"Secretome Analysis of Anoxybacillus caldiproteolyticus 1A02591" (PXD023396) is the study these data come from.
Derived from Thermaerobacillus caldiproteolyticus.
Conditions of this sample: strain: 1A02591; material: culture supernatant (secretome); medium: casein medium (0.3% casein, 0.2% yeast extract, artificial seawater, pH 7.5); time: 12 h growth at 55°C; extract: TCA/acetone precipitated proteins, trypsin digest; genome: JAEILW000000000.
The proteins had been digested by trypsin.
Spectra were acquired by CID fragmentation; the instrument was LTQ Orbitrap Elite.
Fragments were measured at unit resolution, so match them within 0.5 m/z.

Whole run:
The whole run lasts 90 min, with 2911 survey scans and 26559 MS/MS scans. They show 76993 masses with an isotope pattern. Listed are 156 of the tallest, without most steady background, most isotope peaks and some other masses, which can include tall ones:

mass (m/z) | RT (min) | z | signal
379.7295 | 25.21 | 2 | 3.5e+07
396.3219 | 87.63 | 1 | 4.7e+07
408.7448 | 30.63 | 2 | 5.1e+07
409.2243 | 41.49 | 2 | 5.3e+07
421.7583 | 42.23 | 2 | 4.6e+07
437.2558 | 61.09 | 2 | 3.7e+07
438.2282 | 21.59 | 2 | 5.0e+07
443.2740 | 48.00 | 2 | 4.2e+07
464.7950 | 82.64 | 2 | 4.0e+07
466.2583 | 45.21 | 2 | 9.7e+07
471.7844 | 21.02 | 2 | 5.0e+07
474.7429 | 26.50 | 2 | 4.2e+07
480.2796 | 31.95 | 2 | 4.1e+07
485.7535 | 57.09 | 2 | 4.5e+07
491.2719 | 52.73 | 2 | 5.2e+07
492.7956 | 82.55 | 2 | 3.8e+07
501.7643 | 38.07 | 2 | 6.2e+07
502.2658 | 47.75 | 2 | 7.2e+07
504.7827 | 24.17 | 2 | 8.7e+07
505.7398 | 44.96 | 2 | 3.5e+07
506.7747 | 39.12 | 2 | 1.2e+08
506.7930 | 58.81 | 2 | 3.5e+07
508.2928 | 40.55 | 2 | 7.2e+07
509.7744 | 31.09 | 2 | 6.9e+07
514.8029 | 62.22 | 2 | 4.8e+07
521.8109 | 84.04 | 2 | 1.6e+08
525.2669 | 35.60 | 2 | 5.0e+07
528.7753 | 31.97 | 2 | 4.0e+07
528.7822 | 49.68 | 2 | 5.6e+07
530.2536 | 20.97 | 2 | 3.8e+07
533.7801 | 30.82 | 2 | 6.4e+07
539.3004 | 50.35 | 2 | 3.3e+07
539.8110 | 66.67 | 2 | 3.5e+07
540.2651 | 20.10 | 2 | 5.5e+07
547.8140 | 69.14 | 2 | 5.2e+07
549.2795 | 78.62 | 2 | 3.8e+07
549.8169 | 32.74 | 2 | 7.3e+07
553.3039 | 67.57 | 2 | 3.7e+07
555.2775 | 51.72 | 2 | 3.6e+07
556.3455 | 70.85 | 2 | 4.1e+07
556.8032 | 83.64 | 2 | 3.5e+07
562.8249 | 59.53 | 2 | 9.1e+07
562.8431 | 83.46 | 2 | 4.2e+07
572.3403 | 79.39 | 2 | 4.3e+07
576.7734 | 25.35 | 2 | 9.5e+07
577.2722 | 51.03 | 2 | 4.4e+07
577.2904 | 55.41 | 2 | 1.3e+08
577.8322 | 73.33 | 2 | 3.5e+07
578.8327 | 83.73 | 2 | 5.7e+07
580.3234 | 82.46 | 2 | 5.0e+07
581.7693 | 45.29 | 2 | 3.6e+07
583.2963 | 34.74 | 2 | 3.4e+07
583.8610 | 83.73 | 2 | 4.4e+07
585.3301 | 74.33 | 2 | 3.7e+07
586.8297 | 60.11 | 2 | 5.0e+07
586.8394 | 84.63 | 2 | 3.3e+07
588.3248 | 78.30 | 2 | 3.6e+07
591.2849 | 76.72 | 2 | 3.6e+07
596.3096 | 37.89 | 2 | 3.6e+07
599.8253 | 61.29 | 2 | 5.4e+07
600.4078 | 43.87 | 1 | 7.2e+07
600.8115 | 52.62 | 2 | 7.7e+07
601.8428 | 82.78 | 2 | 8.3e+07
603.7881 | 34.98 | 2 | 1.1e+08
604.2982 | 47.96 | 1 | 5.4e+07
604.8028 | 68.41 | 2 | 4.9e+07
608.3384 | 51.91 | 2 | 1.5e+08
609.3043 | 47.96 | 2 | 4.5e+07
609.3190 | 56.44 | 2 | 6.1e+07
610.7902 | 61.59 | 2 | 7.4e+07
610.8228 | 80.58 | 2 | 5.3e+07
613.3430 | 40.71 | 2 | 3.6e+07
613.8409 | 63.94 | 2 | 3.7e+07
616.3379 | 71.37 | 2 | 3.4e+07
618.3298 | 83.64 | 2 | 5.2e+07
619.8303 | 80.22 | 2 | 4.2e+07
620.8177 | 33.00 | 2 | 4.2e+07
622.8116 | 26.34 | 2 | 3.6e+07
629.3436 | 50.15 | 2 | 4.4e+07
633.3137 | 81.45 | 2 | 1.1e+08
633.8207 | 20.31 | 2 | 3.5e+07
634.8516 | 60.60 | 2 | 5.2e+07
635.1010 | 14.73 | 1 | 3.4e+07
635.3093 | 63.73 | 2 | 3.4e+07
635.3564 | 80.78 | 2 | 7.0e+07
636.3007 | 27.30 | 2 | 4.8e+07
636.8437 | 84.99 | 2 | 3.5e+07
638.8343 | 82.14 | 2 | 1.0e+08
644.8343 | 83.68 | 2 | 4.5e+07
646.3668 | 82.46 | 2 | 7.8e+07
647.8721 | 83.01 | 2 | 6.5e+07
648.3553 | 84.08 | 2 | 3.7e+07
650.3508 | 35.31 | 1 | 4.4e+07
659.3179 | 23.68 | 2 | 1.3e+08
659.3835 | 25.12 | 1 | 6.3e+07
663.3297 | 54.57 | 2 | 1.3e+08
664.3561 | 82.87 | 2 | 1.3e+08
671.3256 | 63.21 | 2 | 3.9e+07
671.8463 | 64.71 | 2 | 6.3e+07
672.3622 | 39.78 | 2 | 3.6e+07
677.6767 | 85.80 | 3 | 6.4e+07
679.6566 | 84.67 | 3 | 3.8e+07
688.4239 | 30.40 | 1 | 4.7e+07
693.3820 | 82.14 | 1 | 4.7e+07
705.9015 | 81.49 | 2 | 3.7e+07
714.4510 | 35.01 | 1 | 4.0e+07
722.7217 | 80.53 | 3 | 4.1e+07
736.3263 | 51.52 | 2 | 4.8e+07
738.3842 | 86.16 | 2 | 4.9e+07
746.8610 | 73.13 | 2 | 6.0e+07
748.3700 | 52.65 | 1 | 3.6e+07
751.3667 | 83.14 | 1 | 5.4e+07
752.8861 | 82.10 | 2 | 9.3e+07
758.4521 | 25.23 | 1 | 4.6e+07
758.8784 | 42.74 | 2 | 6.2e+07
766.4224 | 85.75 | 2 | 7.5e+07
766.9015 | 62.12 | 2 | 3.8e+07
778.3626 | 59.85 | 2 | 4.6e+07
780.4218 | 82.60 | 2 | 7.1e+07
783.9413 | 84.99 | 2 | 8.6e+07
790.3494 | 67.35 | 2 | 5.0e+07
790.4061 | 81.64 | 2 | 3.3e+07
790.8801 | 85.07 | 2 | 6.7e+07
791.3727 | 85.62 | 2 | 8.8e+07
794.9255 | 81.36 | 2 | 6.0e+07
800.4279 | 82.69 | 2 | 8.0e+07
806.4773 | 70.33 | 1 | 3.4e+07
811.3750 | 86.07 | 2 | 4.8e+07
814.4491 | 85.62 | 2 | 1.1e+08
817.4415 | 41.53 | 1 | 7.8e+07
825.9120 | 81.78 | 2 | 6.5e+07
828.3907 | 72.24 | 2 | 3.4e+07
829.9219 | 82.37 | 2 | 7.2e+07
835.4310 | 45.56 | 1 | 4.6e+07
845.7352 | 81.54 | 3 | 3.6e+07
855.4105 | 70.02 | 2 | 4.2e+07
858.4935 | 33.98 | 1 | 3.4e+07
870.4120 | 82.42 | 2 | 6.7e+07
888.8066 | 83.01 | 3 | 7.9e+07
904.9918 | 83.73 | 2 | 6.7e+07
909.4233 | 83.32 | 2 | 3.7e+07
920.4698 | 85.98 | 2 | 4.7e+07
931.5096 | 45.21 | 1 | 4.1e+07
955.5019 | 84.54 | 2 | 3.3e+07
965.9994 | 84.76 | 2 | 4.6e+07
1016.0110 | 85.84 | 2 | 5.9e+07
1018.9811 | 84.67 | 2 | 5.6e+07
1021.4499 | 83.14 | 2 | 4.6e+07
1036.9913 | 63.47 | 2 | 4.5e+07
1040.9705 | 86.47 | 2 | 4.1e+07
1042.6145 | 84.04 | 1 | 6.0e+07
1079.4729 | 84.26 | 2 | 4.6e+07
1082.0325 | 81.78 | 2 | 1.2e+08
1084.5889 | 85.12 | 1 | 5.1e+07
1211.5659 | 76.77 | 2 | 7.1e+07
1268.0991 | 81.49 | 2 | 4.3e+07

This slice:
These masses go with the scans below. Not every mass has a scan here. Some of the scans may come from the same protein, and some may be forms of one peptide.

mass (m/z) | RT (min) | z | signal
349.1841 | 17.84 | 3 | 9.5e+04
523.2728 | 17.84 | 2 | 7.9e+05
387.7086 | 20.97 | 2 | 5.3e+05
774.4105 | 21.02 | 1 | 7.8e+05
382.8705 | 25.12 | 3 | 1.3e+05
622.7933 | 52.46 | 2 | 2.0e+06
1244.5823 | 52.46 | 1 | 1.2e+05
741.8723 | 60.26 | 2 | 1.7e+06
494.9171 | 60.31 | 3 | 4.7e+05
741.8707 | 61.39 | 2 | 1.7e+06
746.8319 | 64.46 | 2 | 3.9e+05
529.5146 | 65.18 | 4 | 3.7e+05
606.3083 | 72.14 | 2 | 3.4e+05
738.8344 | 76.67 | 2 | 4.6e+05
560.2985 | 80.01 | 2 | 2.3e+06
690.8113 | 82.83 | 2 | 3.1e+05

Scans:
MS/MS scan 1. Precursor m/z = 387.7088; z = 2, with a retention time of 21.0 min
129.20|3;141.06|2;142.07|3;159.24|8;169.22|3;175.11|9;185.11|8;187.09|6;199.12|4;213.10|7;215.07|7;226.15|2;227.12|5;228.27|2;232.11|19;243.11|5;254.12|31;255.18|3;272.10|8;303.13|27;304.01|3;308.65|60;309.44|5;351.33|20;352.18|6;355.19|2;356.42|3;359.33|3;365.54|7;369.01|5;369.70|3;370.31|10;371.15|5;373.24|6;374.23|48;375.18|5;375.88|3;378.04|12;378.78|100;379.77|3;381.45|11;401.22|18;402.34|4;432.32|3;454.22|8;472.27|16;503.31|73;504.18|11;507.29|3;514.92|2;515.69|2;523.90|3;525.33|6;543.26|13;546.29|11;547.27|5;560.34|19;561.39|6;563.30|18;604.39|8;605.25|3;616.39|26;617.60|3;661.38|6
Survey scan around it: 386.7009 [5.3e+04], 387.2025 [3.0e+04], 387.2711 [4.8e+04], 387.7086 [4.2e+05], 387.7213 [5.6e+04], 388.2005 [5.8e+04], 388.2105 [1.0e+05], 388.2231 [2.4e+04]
Matched peaks:
175.11: y1
232.11: y2
303.13: y3
374.23: y4
503.31: y5
616.39: y6
308.65: y6(2+)
159.24: b2
272.10: b3
401.22: b4
472.27: b5
543.26: b6
141.06: b2-H2O
254.12: b3-H2O
454.22: b5-H2O
525.33: b6-H2O
373.24: a4
378.78: p-H2O(2+)
375.18: y4 M+1
402.34: b4 M+1
504.18: y5 M+1
Leading candidate: GTIEAAGR
Estimated probability: 0.99
Also possible: none in contention

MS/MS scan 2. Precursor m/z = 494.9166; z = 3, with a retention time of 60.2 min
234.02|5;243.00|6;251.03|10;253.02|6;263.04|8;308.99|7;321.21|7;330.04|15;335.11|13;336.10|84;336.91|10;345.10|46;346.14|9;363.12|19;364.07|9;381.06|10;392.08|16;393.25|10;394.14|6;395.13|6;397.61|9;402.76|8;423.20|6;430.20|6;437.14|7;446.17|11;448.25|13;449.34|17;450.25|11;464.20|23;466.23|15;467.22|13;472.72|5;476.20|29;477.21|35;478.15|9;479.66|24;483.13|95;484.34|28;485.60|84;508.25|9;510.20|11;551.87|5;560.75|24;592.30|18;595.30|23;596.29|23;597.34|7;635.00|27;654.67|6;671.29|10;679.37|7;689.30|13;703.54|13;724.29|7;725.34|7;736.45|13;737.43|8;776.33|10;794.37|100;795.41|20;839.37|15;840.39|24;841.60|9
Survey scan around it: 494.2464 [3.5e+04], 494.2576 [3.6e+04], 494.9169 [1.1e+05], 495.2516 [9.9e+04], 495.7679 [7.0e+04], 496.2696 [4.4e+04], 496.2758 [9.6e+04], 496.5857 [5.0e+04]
Matched peaks:
363.12: y3
464.20: y4
689.30: y6
402.76: y7(2+)
253.02: b2
679.37: b6
794.37: b7
397.61: b7(2+)
510.20: b9(2+)
560.75: b10(2+)
336.10: y6-H2O(2+)
776.33: b7-H2O
551.87: b10-H2O(2+)
345.10: y6(2+) or y3-H2O
592.30: y5 or b5
795.41: b7 M+1
Leading candidate: DHLILSDPQTGMR
Estimated probability: 0.99
Also possible: none in contention

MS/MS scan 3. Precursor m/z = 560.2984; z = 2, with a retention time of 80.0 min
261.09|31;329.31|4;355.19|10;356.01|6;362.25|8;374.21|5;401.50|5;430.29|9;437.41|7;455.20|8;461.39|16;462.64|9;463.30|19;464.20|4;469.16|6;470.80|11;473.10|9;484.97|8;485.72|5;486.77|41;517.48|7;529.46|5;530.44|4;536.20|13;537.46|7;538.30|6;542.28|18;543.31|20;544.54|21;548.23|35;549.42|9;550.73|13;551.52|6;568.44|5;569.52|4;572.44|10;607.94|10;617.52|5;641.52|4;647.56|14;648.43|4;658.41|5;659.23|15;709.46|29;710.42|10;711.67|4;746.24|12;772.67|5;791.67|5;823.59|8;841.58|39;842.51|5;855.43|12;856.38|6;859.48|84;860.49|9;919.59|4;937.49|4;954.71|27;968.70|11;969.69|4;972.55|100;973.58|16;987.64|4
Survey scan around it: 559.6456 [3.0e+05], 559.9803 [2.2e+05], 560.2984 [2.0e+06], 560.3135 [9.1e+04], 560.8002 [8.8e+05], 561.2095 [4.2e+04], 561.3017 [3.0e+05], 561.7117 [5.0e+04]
Matched peaks:
261.09: y2
374.21: y3
461.39: y4
548.23: y5
647.56: y6
919.59: y10
329.31: b4
473.10: b6
572.44: b7
659.23: b8
746.24: b9
859.48: b10
972.55: b11
455.20: b6-H2O
841.58: b10-H2O
549.42: y5 M+1
648.43: y6 M+1
842.51: b10-H2O M+1
860.49: b10 M+1
973.58: b11 M+1
Leading candidate: TVGAGSVSSIIE
Estimated probability: 0.99
Also possible: none in contention

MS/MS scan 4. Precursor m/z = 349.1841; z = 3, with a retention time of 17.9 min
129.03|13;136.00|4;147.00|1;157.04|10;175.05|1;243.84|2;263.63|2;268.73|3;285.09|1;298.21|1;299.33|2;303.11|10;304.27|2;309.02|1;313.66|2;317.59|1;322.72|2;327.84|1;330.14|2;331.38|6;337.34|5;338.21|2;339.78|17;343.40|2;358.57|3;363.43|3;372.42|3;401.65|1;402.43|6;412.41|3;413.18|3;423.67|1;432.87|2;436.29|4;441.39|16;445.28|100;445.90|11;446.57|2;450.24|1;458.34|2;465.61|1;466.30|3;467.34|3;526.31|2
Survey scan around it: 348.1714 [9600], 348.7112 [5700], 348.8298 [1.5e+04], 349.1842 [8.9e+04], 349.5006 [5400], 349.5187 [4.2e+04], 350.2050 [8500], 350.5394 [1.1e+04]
Matched peaks:
303.11: y2
445.28: y7(2+)
157.04: b2
322.72: b6(2+)
129.03: a2
Leading candidate: GVSRDEVQR
Estimated probability: 0.98
Also possible: none in contention

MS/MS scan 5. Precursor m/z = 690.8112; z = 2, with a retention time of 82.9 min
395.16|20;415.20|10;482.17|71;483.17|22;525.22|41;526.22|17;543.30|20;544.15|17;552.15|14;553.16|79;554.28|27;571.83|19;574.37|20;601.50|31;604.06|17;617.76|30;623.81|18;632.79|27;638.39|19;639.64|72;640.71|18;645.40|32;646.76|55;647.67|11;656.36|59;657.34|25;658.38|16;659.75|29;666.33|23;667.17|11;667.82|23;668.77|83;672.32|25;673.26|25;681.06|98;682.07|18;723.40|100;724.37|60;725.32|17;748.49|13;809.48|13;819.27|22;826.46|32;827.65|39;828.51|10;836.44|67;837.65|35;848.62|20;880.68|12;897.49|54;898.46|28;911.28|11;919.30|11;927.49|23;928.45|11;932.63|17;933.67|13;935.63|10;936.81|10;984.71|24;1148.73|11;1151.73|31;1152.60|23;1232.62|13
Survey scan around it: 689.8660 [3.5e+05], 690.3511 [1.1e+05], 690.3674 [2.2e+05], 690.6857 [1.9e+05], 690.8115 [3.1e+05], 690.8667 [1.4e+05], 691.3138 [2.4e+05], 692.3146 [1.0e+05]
Matched peaks: none made
Leading candidate: no peptide assigned

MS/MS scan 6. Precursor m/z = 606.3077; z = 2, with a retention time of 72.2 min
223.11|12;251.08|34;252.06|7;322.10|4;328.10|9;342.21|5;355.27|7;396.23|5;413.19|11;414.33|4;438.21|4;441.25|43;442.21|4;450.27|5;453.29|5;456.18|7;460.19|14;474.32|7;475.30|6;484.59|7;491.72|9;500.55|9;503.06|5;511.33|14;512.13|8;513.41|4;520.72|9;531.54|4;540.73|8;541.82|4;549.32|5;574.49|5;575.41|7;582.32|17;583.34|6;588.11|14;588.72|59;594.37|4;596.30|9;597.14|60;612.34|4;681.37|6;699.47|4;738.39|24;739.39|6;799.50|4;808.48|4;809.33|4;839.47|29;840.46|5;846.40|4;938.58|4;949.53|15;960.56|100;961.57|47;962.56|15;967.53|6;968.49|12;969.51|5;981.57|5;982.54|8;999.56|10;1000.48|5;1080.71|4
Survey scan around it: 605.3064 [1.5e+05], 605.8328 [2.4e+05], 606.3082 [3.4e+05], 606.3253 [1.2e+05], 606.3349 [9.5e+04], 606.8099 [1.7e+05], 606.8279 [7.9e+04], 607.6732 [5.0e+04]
Matched peaks:
322.10: y2
453.29: y3
582.32: y4
681.37: y5
738.39: y6
839.47: y7
938.58: y8
520.72: y9(2+)
474.32: b5
511.33: y9-H2O(2+)
355.27: b4-H2O
456.18: b5-H2O
513.41: b6-H2O
612.34: b7-H2O
597.14: p-H2O(2+)
583.34: y4 M+1
739.39: y6 M+1
840.46: y7 M+1
Leading candidate: ATTVTGVEMFR
Estimated probability: 0.99
Also possible: none in contention

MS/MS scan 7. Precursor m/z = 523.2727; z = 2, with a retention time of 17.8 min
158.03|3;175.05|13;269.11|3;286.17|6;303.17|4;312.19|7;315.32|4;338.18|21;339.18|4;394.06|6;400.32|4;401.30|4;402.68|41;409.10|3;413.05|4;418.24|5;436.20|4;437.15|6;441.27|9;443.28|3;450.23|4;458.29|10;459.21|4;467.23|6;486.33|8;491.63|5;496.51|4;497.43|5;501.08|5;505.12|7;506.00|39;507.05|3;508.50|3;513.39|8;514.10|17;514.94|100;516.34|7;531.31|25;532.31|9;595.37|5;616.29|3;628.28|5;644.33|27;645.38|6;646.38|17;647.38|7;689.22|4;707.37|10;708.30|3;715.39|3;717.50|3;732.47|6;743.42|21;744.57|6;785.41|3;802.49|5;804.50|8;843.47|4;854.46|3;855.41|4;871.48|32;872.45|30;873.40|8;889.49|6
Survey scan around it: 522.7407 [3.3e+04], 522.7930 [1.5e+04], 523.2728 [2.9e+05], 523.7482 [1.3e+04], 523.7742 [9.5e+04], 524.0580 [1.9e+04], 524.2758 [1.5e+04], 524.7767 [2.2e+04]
Matched peaks:
175.05: y1
303.17: y2
531.31: y4
646.38: y5
802.49: y6
889.49: y7
400.32: b4
644.33: b6
743.42: b7
871.48: b8
286.17: y2-NH3
513.39: y4-H2O
628.28: y5-H2O
785.41: y6-NH3
854.46: b8-NH3
616.29: a6
715.39: a7
843.47: a8
514.10: p-H2O(2+)
532.31: y4 M+1
645.38: b6 M+1
647.38: y5 M+1
744.57: b7 M+1
Leading candidate: GVSRDEVQR
Estimated probability: 0.99
Also possible: none in contention

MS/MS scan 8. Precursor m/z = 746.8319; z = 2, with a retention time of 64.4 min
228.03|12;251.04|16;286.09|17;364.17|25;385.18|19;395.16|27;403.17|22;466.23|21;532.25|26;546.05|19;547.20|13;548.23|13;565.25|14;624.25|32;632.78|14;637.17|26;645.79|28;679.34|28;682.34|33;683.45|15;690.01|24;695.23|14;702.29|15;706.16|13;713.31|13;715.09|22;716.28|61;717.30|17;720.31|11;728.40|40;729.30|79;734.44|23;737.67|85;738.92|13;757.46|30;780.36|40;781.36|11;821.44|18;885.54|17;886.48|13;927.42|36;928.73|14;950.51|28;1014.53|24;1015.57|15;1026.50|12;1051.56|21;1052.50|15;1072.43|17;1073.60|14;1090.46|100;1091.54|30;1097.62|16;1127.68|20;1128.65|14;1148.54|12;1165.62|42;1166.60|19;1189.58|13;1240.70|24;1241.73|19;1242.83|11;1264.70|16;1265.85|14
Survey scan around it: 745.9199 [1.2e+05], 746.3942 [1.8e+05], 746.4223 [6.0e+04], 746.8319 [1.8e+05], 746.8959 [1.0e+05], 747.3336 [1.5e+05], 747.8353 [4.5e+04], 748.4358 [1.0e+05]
Matched peaks:
532.25: y4
679.34: y5
780.36: y6
927.42: y7
1090.46: y8
1189.58: y9
645.79: y10(2+)
713.31: b6
286.09: b3-H2O
548.23: b5-H2O
695.23: b6-H2O
385.18: b4-H2O or y3-H2O
403.17: y3 or b4
1072.43: b9-H2O or y8-H2O
737.67: p-H2O(2+)
781.36: y6 M+1
1091.54: y8 M+1
Leading candidate: MATVYM[Oxidation]TFENNR
Estimated probability: 0.99
Also possible: none in contention

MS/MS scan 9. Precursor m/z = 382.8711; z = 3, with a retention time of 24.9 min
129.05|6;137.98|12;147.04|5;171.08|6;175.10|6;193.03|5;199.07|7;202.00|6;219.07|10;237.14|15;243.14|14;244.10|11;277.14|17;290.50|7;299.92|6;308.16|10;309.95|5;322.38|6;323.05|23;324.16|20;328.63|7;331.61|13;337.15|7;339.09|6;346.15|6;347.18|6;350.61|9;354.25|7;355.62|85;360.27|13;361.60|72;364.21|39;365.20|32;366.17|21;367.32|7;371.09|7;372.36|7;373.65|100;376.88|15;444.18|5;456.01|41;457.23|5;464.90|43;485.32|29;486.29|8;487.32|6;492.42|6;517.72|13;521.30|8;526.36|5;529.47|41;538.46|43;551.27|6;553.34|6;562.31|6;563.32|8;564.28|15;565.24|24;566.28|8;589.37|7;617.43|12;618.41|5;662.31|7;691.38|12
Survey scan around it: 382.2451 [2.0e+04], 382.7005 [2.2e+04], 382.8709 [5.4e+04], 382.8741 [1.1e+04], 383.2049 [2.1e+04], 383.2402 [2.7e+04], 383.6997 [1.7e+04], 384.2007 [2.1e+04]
Matched peaks:
175.10: y1
662.31: y6
331.61: y6(2+)
492.42: y9(2+)
485.32: b4
373.65: b6(2+)
364.21: b6-H2O(2+)
376.88: p-H2O(3+)
486.29: b4 M+1
Leading candidate: YAYSFLAGVR
Estimated probability: 0.35
Also possible: none in contention

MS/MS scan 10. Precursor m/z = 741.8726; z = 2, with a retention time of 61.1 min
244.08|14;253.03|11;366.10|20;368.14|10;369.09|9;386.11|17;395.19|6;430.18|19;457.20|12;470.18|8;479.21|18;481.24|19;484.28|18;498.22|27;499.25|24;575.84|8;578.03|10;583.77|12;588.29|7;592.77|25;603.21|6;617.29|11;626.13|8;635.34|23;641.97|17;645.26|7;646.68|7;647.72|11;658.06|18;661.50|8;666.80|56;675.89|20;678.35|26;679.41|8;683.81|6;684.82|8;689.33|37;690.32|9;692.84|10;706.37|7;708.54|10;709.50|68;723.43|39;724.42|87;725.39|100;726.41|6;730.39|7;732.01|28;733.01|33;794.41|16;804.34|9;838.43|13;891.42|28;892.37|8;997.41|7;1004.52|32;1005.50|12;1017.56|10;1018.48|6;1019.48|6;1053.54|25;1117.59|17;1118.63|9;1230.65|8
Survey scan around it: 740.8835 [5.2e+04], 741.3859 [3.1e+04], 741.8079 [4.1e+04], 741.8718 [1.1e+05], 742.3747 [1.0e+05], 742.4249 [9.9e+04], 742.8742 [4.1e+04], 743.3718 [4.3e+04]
Same neutral mass as scan 2, at another charge. Shared peaks include scan 2's b2, b7 and y6.
Matched peaks:
689.33: y6
804.34: y7
1004.52: y9
1117.59: y10
1230.65: y11
253.03: b2
366.10: b3
479.21: b4
794.41: b7
1019.48: b9
661.50: b6-H2O
891.42: y8 or b8
733.01: p-H2O(2+)
690.32: y6 M+1
1005.50: y9 M+1
1118.63: y10 M+1
Leading candidate: DHLILSDPQTGMR
Estimated probability: 0.99
Also possible: none in contention

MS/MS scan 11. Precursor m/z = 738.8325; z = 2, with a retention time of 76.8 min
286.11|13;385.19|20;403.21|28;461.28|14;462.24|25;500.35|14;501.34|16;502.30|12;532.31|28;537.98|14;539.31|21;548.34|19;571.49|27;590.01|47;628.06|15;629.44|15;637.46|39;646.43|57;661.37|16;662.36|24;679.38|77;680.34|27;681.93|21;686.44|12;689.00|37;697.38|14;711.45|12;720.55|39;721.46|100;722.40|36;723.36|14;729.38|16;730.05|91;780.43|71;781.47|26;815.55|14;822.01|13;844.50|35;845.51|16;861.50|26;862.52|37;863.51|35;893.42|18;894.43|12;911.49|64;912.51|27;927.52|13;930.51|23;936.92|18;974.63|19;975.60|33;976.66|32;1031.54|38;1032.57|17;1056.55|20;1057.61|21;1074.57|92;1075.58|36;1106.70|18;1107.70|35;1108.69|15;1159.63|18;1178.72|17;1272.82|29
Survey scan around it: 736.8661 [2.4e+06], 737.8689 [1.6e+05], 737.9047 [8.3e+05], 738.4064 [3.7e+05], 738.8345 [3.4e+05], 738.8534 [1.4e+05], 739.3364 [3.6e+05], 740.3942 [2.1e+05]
Against scan 8, this peptide measures about 16.00 Da lighter. The peaks in common include that scan's y4, y5 and y6. Moved by the same mass: scan 8's b6 to 697.38, y7 to 911.49, y8 to 1074.57.
Matched peaks:
532.31: y4
679.38: y5
780.43: y6
911.49: y7
1074.57: y8
537.98: y8(2+)
697.38: b6
661.37: y5-H2O
662.36: y5-NH3
893.42: y7-H2O
286.11: b3-H2O
548.34: b5-H2O
927.52: b8-H2O
385.19: b4-H2O or y3-H2O
403.21: y3 or b4
1056.55: b9-H2O or y8-H2O
730.05: p-H2O(2+)
680.34: y5 M+1
781.47: y6 M+1
912.51: y7 M+1
1075.58: y8 M+1
Leading candidate: MATVYMTFENNR
Estimated probability: 0.99
Also possible: none in contention

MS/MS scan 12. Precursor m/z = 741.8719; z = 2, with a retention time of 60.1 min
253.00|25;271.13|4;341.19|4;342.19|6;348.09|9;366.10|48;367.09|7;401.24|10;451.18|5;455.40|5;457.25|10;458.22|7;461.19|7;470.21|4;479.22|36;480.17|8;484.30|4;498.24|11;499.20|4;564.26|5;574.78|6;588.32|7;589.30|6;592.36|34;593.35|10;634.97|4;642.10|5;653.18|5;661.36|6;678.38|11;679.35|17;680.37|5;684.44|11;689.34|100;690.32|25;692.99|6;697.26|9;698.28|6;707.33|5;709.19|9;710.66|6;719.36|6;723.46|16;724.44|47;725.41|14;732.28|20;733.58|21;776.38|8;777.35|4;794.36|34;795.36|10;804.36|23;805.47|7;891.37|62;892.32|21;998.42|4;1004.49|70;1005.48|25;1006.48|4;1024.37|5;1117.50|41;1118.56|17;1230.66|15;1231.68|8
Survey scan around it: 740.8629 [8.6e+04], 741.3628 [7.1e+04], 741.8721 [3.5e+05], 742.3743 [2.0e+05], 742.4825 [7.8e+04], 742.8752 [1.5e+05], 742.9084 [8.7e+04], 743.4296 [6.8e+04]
The same neutral mass as scan 2, at another charge and at about the same time. Shared peaks include scan 2's b2, b6, b7 and y6.
Matched peaks:
689.34: y6
804.36: y7
891.37: y8
1004.49: y9
1117.50: y10
1230.66: y11
684.44: y12(2+)
253.00: b2
366.10: b3
479.22: b4
679.35: b6
794.36: b7
348.09: b3-H2O
461.19: b4-H2O
661.36: b6-H2O
776.38: b7-H2O
451.18: a4
564.26: a5
592.36: b5 or y5
367.09: b3 M+1
480.17: b4 M+1
680.37: b6 M+1
690.32: y6 M+1
795.36: b7 M+1
805.47: y7 M+1
892.32: y8 M+1
1005.48: y9 M+1
1118.56: y10 M+1
1231.68: y11 M+1
Leading candidate: DHLILSDPQTGMR
Estimated probability: 0.99
Also possible: none in contention

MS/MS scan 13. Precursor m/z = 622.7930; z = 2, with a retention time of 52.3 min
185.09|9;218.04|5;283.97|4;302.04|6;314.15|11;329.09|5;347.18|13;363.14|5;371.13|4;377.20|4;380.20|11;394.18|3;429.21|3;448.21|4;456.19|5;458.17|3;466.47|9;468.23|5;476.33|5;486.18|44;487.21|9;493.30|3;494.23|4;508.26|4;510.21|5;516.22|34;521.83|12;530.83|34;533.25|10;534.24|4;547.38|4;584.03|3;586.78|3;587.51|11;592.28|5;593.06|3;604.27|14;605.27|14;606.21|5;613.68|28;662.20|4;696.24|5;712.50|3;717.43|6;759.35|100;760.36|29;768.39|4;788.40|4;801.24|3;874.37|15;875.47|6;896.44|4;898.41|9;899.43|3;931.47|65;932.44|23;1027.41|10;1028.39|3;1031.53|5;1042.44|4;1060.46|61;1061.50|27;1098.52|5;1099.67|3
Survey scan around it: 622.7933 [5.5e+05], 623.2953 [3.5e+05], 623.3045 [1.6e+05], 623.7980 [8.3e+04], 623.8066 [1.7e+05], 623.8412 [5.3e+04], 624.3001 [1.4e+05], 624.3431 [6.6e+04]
Matched peaks:
218.04: y2
347.18: y3
533.25: y4
759.35: y6
380.20: y6(2+)
874.37: y7
931.47: y8
466.47: y8(2+)
1060.46: y9
530.83: y9(2+)
587.51: y10(2+)
185.09: b2
314.15: b3
371.13: b4
486.18: b5
898.41: b8
1027.41: b9
1098.52: b10
329.09: y3-H2O
516.22: y4-NH3
1042.44: y9-H2O
521.83: y9-H2O(2+)
468.23: b5-H2O
458.17: a5
613.68: p-H2O(2+)
487.21: b5 M+1
534.24: y4 M+1
760.36: y6 M+1
875.47: y7 M+1
899.43: b8 M+1
932.44: y8 M+1
1028.39: b9 M+1
1061.50: y9 M+1
1099.67: b10 M+1
Leading candidate: ALEGDPEWEAK
Estimated probability: 0.99
Also possible: none in contention

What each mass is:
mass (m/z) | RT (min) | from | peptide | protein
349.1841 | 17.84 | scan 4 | GVSRDEVQR | tuf
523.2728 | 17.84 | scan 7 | GVSRDEVQR | tuf
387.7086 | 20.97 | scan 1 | GTIEAAGR | Spore germination protein Q (A0A7W0BZS3)
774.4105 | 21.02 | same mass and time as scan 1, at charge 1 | GTIEAAGR | Spore germination protein Q (A0A7W0BZS3)
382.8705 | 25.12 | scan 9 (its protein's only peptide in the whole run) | YAYSFLAGVR (only a guess) | Energy-coupling factor transport system permease protein (A0A7W0BYP1), if the peptide is right (rests on one peptide)
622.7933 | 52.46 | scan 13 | ALEGDPEWEAK | tuf
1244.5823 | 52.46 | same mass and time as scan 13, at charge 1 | ALEGDPEWEAK | tuf
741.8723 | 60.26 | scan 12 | DHLILSDPQTGMR | Spore germination protein Q (A0A7W0BZS3)
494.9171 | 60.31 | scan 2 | DHLILSDPQTGMR | Spore germination protein Q (A0A7W0BZS3)
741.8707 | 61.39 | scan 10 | DHLILSDPQTGMR | Spore germination protein Q (A0A7W0BZS3)
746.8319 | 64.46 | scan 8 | MATVYM[Oxidation]TFENNR | Spore germination protein Q (A0A7W0BZS3)
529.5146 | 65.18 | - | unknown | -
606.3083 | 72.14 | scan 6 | ATTVTGVEMFR | tuf
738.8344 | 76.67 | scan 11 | MATVYMTFENNR | Spore germination protein Q (A0A7W0BZS3)
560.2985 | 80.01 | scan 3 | TVGAGSVSSIIE | tuf
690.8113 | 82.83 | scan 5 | unknown | -

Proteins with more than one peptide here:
- Scans 1, 2, 8, 10, 11 and 12: 3 peptides of Spore germination protein Q (HNR31_001189, A0A7W0BZS3, Thermaerobacillus caldiproteolyticus). These scans cover residues 101-112 and 121-141 of its 177 residues.
- Scans 3, 4, 6, 7 and 13: 4 peptides of Elongation factor Tu (tuf, A0A7V9ZA37, Thermaerobacillus caldiproteolyticus). These scans cover residues 178-188, 254-264, 282-290 and 384-395 of its 395 residues.